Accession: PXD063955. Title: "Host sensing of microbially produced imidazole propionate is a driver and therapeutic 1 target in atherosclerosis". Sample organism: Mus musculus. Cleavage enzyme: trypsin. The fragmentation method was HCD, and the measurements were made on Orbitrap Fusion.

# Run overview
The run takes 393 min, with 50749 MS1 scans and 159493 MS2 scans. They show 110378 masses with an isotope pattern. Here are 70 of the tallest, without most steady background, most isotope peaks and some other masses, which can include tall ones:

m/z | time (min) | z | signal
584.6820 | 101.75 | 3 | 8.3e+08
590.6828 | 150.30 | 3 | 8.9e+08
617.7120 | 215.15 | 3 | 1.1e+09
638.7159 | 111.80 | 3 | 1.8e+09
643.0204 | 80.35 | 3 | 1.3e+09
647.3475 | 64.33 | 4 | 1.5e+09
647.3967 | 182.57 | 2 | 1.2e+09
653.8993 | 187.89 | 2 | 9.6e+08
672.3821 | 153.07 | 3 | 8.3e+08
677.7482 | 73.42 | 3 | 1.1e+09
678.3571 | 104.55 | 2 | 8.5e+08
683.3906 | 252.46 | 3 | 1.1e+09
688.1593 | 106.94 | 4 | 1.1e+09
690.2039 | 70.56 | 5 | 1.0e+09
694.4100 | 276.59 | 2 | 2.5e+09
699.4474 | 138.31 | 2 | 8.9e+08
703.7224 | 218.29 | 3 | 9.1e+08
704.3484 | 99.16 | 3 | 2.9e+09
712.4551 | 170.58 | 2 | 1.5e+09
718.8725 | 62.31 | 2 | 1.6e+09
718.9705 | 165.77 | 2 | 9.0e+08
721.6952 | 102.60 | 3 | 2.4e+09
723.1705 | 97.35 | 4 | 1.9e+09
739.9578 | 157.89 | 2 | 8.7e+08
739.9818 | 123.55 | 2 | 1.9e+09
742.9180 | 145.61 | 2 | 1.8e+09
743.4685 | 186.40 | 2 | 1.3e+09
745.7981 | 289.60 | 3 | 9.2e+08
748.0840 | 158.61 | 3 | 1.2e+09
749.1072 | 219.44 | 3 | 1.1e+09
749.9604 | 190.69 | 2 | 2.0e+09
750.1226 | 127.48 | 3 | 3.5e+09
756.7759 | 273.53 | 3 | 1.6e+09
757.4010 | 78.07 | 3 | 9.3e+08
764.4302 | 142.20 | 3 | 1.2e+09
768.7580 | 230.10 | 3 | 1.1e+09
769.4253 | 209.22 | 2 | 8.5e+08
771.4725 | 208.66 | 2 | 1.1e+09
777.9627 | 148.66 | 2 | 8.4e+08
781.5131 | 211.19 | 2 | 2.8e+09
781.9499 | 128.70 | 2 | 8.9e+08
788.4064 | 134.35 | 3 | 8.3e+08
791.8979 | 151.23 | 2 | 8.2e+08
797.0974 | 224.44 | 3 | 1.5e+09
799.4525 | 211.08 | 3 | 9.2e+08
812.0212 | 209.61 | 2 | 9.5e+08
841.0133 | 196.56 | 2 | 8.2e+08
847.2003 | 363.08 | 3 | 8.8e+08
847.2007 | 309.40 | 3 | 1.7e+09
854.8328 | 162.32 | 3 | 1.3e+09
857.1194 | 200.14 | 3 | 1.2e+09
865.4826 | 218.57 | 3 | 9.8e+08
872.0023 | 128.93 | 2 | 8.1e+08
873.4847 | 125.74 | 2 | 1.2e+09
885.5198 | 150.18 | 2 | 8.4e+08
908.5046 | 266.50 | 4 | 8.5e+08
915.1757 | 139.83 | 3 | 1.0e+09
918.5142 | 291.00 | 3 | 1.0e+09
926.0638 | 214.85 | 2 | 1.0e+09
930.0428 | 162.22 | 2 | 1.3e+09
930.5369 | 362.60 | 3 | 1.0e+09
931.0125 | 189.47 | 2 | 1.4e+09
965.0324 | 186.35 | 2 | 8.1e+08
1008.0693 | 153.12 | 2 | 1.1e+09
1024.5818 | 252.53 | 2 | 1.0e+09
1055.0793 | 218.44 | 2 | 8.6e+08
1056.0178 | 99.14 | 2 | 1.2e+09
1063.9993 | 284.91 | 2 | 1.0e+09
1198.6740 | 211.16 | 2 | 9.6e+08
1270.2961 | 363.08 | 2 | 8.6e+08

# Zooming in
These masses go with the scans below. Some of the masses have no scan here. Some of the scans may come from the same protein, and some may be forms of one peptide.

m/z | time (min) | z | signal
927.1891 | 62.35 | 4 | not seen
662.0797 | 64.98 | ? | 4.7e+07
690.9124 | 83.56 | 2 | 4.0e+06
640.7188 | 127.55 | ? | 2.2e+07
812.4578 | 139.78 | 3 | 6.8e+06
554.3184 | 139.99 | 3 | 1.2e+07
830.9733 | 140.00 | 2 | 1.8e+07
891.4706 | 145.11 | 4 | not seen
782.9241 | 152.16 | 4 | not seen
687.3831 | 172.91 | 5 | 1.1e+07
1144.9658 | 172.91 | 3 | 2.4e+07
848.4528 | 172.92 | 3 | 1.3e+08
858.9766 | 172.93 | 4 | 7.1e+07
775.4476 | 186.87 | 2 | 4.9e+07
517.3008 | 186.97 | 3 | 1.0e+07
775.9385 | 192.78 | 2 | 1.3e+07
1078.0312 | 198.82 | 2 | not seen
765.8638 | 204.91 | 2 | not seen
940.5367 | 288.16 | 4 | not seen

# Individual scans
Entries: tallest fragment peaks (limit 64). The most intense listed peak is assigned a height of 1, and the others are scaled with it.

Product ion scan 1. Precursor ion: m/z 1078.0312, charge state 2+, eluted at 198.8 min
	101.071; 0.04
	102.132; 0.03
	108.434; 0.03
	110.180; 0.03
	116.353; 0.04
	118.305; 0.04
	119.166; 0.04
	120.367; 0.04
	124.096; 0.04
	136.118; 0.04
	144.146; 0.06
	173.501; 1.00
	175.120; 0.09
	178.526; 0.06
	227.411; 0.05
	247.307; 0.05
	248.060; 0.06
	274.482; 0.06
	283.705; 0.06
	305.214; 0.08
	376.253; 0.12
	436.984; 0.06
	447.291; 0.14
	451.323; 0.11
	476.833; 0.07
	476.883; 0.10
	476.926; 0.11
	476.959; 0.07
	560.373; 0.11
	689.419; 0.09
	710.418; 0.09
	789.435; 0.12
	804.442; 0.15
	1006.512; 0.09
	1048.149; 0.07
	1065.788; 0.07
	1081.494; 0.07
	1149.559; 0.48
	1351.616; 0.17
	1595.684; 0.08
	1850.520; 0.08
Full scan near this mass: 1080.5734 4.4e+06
Candidate peptides:
1. (+304.21)-AALEDSN(+0.98)GSSELQEIMR (confident)
Protein: Epidermal growth factor receptor kinase substrate 8 (Eps8, Q08509)
Matched peaks:
101.071	imm(Q)
175.120	y1
305.214	intact tag
376.253	b1
447.291	b2
560.373	b3
689.419	b4
789.435	y6
804.442	b5
1006.512	b7
1149.559	y10
1351.616	y12
1595.684	y14

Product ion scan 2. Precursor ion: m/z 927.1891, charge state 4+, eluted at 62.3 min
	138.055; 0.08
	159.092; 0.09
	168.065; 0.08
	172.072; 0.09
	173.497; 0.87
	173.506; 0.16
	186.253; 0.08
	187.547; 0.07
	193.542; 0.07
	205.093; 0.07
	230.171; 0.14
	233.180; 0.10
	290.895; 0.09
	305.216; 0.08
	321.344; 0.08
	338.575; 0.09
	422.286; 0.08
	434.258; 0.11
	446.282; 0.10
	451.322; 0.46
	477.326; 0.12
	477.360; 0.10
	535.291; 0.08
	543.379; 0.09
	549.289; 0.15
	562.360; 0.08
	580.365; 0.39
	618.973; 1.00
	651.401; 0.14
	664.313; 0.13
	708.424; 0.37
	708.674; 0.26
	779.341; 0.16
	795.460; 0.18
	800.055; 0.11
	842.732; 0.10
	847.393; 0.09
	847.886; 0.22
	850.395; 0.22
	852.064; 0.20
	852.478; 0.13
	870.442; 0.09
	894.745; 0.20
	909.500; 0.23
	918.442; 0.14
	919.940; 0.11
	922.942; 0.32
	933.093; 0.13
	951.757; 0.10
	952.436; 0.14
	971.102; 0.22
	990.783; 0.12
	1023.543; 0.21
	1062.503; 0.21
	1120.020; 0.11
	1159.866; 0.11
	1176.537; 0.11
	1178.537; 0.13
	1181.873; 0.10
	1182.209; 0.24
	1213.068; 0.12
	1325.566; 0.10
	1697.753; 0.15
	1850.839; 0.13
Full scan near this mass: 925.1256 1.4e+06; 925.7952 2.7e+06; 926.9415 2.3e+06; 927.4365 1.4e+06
Candidate peptides:
1. (+304.21)-EDDDNEK(+304.21)REDPGDN(+0.98)WEEGGGGSGAEK(+304.21) (leaning)
2. (+304.21)-EDDDNEK(+304.21)REDPGDNWEEGGGGSGAEK(+304.21) selected as M+1 (doubtful)
The 1 Da shift has two readings: isotope or deamidation.
Protein: Protein CDV3 (Cdv3, Q4VAA2)
Matched peaks (top candidate):
159.092	imm(W)
172.072	int(GGG)
305.216	intact tag
434.258	b1
451.322	y1
549.289	b2
580.365	y2
618.973	b10+++
651.401	y3
664.313	b3
708.424	y4
708.674	b13+++
779.341	b4
795.460	y5
852.064	b16+++
852.478	y6
870.442	b9++
909.500	y7
922.942	p-NH3++++
933.093	b19+++
971.102	b21+++
1023.543	y9
1062.503	b13++
1120.020	b14++
1213.068	b15++
1697.753	y14

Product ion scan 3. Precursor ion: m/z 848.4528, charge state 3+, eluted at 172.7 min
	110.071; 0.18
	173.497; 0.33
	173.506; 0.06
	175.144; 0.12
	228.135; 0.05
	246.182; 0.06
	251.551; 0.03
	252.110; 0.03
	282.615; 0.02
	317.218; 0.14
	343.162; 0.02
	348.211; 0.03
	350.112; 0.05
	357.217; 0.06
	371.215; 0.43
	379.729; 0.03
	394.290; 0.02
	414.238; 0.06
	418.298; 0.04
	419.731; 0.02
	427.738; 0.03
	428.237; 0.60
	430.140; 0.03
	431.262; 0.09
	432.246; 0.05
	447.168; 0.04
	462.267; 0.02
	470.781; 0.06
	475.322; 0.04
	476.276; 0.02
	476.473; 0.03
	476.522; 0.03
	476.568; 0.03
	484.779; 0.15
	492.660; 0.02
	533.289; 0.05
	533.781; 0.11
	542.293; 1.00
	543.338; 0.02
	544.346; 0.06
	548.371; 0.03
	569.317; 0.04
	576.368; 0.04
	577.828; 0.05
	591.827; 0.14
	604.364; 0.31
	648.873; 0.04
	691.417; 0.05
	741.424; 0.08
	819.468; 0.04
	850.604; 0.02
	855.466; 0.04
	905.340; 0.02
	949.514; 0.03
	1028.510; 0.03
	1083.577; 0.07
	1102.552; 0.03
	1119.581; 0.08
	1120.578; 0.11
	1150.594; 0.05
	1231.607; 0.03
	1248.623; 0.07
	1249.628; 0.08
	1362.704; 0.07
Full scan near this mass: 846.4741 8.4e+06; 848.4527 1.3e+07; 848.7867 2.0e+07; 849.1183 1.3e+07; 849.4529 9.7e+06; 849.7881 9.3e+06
Candidate peptides: unidentified

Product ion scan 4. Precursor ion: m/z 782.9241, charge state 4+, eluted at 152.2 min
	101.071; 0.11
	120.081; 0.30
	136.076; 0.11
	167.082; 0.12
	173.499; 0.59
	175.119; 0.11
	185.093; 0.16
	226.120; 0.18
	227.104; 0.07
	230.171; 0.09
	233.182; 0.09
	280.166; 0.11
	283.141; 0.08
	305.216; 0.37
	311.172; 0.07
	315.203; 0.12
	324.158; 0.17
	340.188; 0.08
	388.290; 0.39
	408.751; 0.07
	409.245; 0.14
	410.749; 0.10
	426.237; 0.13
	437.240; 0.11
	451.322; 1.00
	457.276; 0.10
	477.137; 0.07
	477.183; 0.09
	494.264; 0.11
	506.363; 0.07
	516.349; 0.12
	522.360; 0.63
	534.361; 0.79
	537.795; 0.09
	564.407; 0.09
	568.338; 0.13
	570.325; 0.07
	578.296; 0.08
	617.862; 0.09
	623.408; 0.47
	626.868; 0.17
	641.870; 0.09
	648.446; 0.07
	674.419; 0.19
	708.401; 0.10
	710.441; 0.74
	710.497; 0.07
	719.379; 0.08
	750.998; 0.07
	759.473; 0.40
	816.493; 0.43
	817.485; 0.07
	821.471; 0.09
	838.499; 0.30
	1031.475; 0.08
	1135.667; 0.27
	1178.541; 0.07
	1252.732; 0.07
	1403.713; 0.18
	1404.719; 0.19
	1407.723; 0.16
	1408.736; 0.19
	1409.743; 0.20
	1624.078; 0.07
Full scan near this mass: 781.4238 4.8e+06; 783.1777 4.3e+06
Candidate peptides:
1. K(+304.21)TPQGPPEIYSDTQFPSLQSTAK(+304.21) (confident)
Protein: Protein CDV3 (Cdv3, Q4VAA2)
Matched peaks:
101.071	imm(Q)
120.081	imm(F)
136.076	imm(Y)
167.082	int(PS-H2O)
185.093	int(PS)
226.120	int(PQ)
227.104	int(PE)
283.141	int(PQG)
305.216	intact tag
324.158	int(PPE)
340.188	int(PEI)
408.751	b5++
410.749	y5-H2O++
426.237	int(PSLQ)
437.240	int(PPEI)
451.322	y1
457.276	b6++
506.363	a2
516.349	b2-H2O
522.360	y2
534.361	b2
568.338	y8++
570.325	b8++
617.862	b9-H2O++
623.408	y3
626.868	b9++
641.870	y9++
708.401	b10++
710.441	y4
759.473	b4
816.493	b5
821.471	y5-NH3
838.499	y5
1135.667	y8
1252.732	b9

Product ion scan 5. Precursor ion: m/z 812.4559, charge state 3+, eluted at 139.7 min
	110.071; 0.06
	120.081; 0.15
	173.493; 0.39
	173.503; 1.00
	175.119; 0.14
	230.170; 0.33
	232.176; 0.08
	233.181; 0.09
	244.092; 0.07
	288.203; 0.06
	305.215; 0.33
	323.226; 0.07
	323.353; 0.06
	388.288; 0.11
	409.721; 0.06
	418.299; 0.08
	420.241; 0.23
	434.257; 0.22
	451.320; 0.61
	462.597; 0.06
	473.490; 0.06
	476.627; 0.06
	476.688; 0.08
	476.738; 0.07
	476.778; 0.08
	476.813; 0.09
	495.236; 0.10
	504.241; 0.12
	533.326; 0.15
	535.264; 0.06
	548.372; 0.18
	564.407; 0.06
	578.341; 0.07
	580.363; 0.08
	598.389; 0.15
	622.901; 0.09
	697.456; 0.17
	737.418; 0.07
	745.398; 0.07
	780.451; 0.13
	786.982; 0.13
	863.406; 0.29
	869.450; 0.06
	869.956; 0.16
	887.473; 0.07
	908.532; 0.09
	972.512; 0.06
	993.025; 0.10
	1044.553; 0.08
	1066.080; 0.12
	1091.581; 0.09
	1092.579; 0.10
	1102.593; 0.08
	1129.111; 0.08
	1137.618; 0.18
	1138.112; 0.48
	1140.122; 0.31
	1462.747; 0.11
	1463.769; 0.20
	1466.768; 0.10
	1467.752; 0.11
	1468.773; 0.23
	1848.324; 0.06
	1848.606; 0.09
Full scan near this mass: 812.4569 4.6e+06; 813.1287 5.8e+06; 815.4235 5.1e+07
Candidate peptides:
1. (+304.21)-EGEQDAGSLK(+304.21)DVFK(+304.21) (confident)
Protein: Zinc finger CCCH domain-containing protein 4 (Zc3h4, Q6ZPZ3)
Matched peaks:
120.081	imm(F)
244.092	int(DAG)
305.215	intact tag
434.257	b1
451.320	y1
598.389	y2
622.901	y5++
697.456	y3
786.982	y9++
863.406	b5
869.956	b11++
908.532	y11++
993.025	b13++

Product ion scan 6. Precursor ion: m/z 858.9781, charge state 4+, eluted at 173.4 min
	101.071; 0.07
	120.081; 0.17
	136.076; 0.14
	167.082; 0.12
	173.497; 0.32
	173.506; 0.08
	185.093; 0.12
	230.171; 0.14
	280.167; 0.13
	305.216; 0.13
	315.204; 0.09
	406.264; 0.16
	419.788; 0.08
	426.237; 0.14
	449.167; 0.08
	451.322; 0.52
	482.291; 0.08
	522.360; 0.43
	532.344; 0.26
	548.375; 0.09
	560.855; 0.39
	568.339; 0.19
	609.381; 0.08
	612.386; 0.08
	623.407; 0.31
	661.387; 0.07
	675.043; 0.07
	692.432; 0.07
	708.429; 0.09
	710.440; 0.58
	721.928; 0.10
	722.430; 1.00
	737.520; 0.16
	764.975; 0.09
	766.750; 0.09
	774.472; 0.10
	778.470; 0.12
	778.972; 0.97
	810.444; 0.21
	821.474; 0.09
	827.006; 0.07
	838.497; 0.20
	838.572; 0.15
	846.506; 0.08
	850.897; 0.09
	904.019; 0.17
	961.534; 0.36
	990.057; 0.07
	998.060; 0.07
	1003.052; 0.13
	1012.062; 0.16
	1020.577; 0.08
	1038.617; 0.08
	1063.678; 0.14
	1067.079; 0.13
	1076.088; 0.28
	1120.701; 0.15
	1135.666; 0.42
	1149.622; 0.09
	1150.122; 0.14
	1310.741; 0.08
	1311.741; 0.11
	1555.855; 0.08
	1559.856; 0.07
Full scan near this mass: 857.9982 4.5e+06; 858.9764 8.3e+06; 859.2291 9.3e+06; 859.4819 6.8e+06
Against scan 4, this peptide measures about 304.22 Da heavier. The peaks in common include scan 4's y1, y2, y3, y4, y5, y8 and y8++. Shifted by that mass, divided by the ion's charge: scan 4's b2 to 838.572, b4 to 1063.678, b5 to 1120.701, b5++ to 560.855, b6++ to 609.381.
Candidate peptides:
1. (+304.21)-K(+304.21)TPQGPPEIYSDTQFPSLQSTAK(+304.21) (confident)
Protein: Protein CDV3 (Cdv3, Q4VAA2)
Matched peaks:
101.071	imm(Q)
120.081	imm(F)
136.076	imm(Y)
167.082	int(PS-H2O)
185.093	int(PS)
305.216	intact tag
419.788	b2++
426.237	int(PSLQ)
451.322	y1
522.360	y2
532.344	b4++
560.855	b5++
568.339	y8++
609.381	b6++
623.407	y3
692.432	y4-H2O
710.440	y4
722.430	b8++
737.520	b1
778.972	b9++
821.474	y5-NH3
838.497	y5
838.572	b2
904.019	b11++
961.534	b12++
1003.052	b13-H2O++
1012.062	b13++
1038.617	y7
1063.678	b4
1067.079	b14-H2O++
1076.088	b14++
1120.701	b5
1135.666	y8
1149.622	b15++
1150.122	b15++ M+1

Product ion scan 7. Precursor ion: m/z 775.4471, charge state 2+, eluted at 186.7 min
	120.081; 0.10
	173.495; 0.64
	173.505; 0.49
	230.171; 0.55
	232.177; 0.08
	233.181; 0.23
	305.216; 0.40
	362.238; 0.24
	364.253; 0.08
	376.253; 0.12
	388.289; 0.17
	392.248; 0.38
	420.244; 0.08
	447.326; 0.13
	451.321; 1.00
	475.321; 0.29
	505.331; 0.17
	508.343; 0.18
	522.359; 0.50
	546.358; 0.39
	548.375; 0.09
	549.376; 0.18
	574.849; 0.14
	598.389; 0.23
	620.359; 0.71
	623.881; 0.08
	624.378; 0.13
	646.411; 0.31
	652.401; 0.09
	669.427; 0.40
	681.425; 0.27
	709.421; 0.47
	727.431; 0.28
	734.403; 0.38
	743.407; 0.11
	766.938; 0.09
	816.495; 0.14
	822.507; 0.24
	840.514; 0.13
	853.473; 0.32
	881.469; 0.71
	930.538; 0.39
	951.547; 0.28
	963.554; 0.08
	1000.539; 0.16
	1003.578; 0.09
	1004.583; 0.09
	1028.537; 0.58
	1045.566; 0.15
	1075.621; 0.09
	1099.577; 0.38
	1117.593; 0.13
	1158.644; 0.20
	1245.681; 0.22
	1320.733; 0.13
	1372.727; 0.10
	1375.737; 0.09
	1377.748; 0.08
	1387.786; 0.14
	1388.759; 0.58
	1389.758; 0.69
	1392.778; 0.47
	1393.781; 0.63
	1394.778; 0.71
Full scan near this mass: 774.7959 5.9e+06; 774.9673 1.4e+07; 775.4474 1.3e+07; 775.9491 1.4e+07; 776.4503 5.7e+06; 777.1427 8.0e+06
Candidate peptides:
1. (+304.21)-SLDNFFAK(+304.21) (confident)
Protein: Protein CDV3 (Cdv3, Q4VAA2)
Matched peaks:
120.081	imm(F)
305.216	intact tag
364.253	a1
392.248	b1
451.321	y1
505.331	b2
522.359	y2
620.359	b3
652.401	y3-NH3
669.427	y3
734.403	b4
766.938	p-NH3++
816.495	y4
853.473	a5
881.469	b5
930.538	y5
1000.539	a6
1028.537	b6
1045.566	y6
1099.577	b7
1158.644	y7
Apparently also in the isolation window: (+304.21)-GIAYIEFK(+304.21) (2+), giving b2 475.321, b3 546.358, y2 598.389, b4 709.421, y3 727.431, b5 822.507, y4 840.514, b6 951.547, y5 1003.578

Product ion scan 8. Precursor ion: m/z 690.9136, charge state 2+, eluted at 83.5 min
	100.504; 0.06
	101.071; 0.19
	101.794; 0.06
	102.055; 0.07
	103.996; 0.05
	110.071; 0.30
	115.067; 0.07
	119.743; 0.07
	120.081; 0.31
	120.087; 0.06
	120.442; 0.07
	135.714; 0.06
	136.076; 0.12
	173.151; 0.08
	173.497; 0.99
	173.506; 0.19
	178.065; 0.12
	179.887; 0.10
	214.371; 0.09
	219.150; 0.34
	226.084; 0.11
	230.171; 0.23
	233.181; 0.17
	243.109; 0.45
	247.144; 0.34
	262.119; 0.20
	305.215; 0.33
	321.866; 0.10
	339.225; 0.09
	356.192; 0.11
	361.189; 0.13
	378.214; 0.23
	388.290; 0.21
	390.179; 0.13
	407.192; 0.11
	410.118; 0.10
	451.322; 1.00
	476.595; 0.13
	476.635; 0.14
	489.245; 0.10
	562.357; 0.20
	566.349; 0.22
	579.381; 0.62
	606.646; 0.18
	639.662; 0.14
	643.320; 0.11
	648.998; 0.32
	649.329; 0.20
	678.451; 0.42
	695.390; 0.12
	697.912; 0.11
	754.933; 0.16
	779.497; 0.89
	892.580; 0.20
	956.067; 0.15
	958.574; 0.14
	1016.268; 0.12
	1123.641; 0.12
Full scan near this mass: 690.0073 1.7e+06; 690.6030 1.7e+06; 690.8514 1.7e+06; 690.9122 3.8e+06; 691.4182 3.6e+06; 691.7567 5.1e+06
Candidate peptides:
1. VFNQITVQK(+304.21) (confident)
Protein: Epidermal growth factor receptor kinase substrate 8 (Eps8, Q08509)
Matched peaks:
101.071	imm(Q)
120.081	imm(F)
219.150	a2
247.144	b2
305.215	intact tag
356.192	int(NQI)
361.189	b3
390.179	int(FNQ)
451.322	y1
489.245	b4
562.357	y2-NH3
579.381	y2
678.451	y3
779.497	y4
892.580	y5

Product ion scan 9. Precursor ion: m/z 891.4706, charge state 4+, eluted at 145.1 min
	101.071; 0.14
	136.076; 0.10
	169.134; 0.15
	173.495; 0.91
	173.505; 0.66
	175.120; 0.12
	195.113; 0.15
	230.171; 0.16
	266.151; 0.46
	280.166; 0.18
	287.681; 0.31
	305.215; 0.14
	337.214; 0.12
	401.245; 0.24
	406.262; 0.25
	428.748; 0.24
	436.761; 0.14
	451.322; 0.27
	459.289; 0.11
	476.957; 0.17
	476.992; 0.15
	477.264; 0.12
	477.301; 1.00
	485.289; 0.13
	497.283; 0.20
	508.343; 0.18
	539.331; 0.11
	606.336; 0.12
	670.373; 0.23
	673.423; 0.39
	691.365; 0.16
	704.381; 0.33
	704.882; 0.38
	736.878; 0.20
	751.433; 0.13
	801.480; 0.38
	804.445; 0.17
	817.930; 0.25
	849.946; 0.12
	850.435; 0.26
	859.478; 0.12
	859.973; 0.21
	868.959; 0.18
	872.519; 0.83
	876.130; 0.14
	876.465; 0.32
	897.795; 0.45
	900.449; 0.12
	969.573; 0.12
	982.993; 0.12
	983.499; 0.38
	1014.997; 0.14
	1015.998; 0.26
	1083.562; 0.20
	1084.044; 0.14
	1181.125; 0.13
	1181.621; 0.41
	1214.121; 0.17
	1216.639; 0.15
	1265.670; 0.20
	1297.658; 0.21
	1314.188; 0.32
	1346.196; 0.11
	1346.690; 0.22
Candidate peptides: no confident match

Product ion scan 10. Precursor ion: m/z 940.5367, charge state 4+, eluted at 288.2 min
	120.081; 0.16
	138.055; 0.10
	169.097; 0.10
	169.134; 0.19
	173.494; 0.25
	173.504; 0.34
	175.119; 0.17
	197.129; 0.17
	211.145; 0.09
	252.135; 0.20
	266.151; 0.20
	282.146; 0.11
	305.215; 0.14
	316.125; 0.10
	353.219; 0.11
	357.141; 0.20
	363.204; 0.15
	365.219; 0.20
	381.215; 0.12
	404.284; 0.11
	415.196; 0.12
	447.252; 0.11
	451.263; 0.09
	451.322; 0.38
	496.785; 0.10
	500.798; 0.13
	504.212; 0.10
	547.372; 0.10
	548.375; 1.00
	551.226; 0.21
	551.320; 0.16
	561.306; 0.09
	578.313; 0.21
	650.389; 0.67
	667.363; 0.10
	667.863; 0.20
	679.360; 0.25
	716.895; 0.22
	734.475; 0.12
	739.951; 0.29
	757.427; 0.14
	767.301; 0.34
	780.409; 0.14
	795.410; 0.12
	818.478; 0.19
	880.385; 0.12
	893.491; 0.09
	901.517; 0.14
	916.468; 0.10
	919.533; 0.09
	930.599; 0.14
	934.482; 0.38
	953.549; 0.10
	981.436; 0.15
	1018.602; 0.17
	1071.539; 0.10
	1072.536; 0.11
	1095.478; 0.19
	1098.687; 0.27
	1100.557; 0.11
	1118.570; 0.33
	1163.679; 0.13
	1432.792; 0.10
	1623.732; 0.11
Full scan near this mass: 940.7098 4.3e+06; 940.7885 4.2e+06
Candidate peptides:
1. (+304.21)-SADTPSAPSPPPTPAPVPVPLPPSVPAPVSVPK(+304.21) (fairly confident)
Protein: Epidermal growth factor receptor kinase substrate 8 (Eps8, Q08509)
Matched peaks:
266.151	int(PAP)
282.146	int(PSP)
305.215	intact tag
365.219	int(PAPV)
381.215	int(PPSV)
451.322	y1
548.375	y2
551.320	int(PAPVSV)
561.306	int(PPPTPA)
578.313	b3
679.360	b4
734.475	y4
739.951	y12++
916.468	b7-H2O
930.599	y6
934.482	b7
1098.687	y8
1100.557	b9-H2O
1118.570	b9

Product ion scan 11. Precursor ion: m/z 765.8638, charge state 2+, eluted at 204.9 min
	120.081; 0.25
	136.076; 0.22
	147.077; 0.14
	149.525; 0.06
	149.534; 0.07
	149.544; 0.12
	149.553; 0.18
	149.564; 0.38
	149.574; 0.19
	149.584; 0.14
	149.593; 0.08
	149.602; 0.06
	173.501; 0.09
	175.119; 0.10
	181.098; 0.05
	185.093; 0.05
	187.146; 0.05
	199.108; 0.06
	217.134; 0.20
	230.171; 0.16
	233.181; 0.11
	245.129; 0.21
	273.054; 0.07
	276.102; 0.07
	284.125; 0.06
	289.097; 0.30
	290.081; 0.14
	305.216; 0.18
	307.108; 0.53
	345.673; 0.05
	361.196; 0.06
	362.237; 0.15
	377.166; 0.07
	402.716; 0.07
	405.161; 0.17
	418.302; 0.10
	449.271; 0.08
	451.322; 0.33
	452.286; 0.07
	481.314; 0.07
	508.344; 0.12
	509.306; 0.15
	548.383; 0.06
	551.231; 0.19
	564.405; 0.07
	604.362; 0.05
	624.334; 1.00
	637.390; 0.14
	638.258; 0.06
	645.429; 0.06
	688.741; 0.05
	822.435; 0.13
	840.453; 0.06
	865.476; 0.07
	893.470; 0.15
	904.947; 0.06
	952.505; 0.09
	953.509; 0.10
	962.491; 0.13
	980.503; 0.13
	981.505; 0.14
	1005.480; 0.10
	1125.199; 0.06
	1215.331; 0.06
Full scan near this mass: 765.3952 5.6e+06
Candidate peptides:
1. (+304.21)-GFDPTASPFC(+57.02)Q (confident)
Protein: Zinc finger CCCH domain-containing protein 4 (Zc3h4, Q6ZPZ3)
Matched peaks:
120.081	imm(F)
147.077	y1
289.097	y2-H2O
290.081	y2-NH3
305.216	intact tag
307.108	y2
362.237	b1
405.161	int(PFC(+57.02))
481.314	a2
509.306	b2
551.231	y4
624.334	b3
638.258	y5
822.435	b5
865.476	a6
893.470	b6
952.505	a7
953.509	a7 M+1
962.491	b7-H2O
980.503	b7
981.505	b7 M+1

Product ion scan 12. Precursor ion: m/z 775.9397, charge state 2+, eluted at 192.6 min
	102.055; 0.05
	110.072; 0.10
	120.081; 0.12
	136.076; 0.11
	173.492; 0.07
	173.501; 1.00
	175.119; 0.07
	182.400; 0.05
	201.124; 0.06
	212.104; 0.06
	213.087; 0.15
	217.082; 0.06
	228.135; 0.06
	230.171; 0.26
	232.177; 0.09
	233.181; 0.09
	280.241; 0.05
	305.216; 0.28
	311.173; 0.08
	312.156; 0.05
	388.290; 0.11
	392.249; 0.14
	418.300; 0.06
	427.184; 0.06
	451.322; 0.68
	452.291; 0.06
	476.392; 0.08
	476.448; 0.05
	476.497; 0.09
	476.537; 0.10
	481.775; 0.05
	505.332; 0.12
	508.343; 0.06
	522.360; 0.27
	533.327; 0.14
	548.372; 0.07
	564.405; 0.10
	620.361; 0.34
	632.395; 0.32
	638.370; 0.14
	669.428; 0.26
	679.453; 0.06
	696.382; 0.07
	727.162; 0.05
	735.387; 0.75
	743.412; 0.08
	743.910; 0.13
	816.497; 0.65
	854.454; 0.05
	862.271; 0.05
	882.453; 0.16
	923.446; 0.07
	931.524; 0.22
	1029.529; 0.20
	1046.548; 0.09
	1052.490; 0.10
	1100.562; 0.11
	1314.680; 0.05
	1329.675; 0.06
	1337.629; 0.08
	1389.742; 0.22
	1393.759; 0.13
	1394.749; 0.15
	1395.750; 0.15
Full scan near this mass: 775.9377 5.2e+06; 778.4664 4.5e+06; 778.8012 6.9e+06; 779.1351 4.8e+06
Relative to scan 7, the neutral mass is about 0.99 Da heavier. Shared peaks include that scan's b1, b2, b3, y1, y2, y3 and y4. Moved by the same mass: scan 7's b4 to 735.387, b5 to 882.453, b6 to 1029.529, b7 to 1100.562, y5 to 931.524.
Candidate peptides:
1. (+304.21)-SLDN(+0.98)FFAK(+304.21) (confident)
Protein: Protein CDV3 (Cdv3, Q4VAA2)
Matched peaks:
120.081	imm(F)
305.216	intact tag
392.249	b1
451.322	y1
505.332	b2
522.360	y2
620.361	b3
669.428	y3
735.387	b4
816.497	y4
882.453	b5
931.524	y5
1029.529	b6
1046.548	y6
1100.562	b7

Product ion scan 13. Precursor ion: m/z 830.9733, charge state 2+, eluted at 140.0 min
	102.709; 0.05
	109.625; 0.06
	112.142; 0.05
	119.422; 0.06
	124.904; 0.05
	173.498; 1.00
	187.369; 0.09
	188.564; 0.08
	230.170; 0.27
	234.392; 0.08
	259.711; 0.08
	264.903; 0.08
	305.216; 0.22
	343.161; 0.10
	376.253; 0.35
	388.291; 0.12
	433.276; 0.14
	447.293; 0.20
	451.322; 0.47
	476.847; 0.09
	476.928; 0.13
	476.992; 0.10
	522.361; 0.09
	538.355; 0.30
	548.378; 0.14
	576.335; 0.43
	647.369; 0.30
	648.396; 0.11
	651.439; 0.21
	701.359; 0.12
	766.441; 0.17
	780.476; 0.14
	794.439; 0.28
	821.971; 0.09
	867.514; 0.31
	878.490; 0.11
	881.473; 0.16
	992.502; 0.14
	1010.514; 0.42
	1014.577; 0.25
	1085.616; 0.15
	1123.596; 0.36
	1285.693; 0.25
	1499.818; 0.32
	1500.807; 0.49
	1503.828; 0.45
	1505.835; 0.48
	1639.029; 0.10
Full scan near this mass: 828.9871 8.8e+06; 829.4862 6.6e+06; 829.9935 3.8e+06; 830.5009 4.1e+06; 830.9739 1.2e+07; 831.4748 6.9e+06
Candidate peptides:
1. (+304.21)-AAEAFSELSK(+304.21) (confident)
Protein: Epidermal growth factor receptor kinase substrate 8 (Eps8, Q08509)
Matched peaks:
305.216	intact tag
376.253	b1
447.293	b2
451.322	y1
538.355	y2
576.335	b3
647.369	b4
651.439	y3
766.441	a5
780.476	y4
794.439	b5
821.971	p-H2O++
867.514	y5
881.473	b6
992.502	b7-H2O
1010.514	b7
1014.577	y6
1085.616	y7
1123.596	b8
1285.693	y9

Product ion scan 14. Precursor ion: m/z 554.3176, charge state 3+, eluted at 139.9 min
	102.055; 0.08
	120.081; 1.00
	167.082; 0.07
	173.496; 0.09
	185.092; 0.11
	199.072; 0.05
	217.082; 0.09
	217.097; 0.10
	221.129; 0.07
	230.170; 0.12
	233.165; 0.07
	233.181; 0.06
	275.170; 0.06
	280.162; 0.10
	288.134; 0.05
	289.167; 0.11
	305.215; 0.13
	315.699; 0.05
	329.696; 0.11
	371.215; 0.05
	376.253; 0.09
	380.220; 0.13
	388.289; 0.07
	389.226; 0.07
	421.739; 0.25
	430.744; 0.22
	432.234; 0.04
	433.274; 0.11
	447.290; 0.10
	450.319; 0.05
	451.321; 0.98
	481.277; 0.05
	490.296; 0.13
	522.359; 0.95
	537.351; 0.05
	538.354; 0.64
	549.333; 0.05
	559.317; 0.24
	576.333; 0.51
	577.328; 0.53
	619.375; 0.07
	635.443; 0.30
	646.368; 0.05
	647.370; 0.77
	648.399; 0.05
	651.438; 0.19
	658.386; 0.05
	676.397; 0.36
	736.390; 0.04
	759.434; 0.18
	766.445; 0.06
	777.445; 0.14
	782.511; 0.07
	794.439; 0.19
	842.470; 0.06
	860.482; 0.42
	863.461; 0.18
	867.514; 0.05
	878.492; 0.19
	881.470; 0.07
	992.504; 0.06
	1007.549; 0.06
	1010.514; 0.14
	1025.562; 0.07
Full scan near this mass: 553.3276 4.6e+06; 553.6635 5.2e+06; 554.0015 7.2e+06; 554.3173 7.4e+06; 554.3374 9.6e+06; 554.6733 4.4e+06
The same neutral mass as scan 13, in a different charge state and at about the same time. The peaks in common include that scan's b4, b5, b6, b7, y1, y2, y3 and y5.
Candidate peptides:
1. (+304.21)-AAEAFSELSK(+304.21) (confident)
Protein: Epidermal growth factor receptor kinase substrate 8 (Eps8, Q08509)
Matched peaks:
102.055	imm(E)
120.081	imm(F)
199.072	int(SE-H2O)
217.082	int(SE)
305.215	intact tag
376.253	b1
447.290	b2
451.321	y1
538.354	y2
576.333	b3
619.375	a4
647.370	b4
651.438	y3
766.445	a5
794.439	b5
863.461	b6-H2O
867.514	y5
881.470	b6
992.504	b7-H2O
1010.514	b7
Apparently also in the isolation window: (+304.21)-QGSVTTFLAK(+304.21) (3+), giving b2 490.296, y2 522.359, b3 577.328, y3 635.443, b4 676.397, b5 777.445, y4 782.511, b6 878.492, b7 1025.562

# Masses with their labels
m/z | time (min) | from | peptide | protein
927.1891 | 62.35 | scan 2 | (+304.21)-EDDDNEK(+304.21)REDPGDN(+0.98)WEEGGGGSGAEK(+304.21) (uncertain) | Cdv3
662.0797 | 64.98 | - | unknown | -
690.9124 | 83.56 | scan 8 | VFNQITVQK(+304.21) | Eps8
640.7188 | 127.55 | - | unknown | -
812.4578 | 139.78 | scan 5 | (+304.21)-EGEQDAGSLK(+304.21)DVFK(+304.21) | Zc3h4
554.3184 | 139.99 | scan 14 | (+304.21)-AAEAFSELSK(+304.21) | Eps8
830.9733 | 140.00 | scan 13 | (+304.21)-AAEAFSELSK(+304.21) | Eps8
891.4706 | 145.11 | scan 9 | unknown | -
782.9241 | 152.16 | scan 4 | K(+304.21)TPQGPPEIYSDTQFPSLQSTAK(+304.21) | Cdv3
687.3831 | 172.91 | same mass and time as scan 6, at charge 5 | (+304.21)-K(+304.21)TPQGPPEIYSDTQFPSLQSTAK(+304.21) | Cdv3
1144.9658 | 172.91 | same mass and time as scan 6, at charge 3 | (+304.21)-K(+304.21)TPQGPPEIYSDTQFPSLQSTAK(+304.21) | Cdv3
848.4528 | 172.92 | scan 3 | unknown | -
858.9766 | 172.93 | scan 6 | (+304.21)-K(+304.21)TPQGPPEIYSDTQFPSLQSTAK(+304.21) | Cdv3
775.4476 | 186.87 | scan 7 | (+304.21)-SLDNFFAK(+304.21) | Cdv3
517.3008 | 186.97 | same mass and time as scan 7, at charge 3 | (+304.21)-SLDNFFAK(+304.21) | Cdv3
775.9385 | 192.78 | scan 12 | (+304.21)-SLDN(+0.98)FFAK(+304.21) | Cdv3
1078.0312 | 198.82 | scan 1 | (+304.21)-AALEDSN(+0.98)GSSELQEIMR | Eps8
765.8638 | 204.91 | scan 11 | (+304.21)-GFDPTASPFC(+57.02)Q | Zc3h4
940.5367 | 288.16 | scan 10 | (+304.21)-SADTPSAPSPPPTPAPVPVPLPPSVPAPVSVPK(+304.21) | Eps8

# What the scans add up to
- Scans 1, 8, 10, 13 and 14: 4 peptides of Epidermal growth factor receptor kinase substrate 8 (Eps8, Q08509). These scans cover residues 290-299, 616-648 and 772-797 of its 821 residues.
- Scans 2, 4, 6, 7 and 12: 3 peptides of Protein CDV3 (Cdv3, Q4VAA2). These scans cover residues 8-15, 134-159 and 204-226 of its 281 residues.
- Scans 5 and 11: 2 peptides of Zinc finger CCCH domain-containing protein 4 (Zc3h4, Q6ZPZ3). These scans cover residues 1280-1304 of its 1304 residues.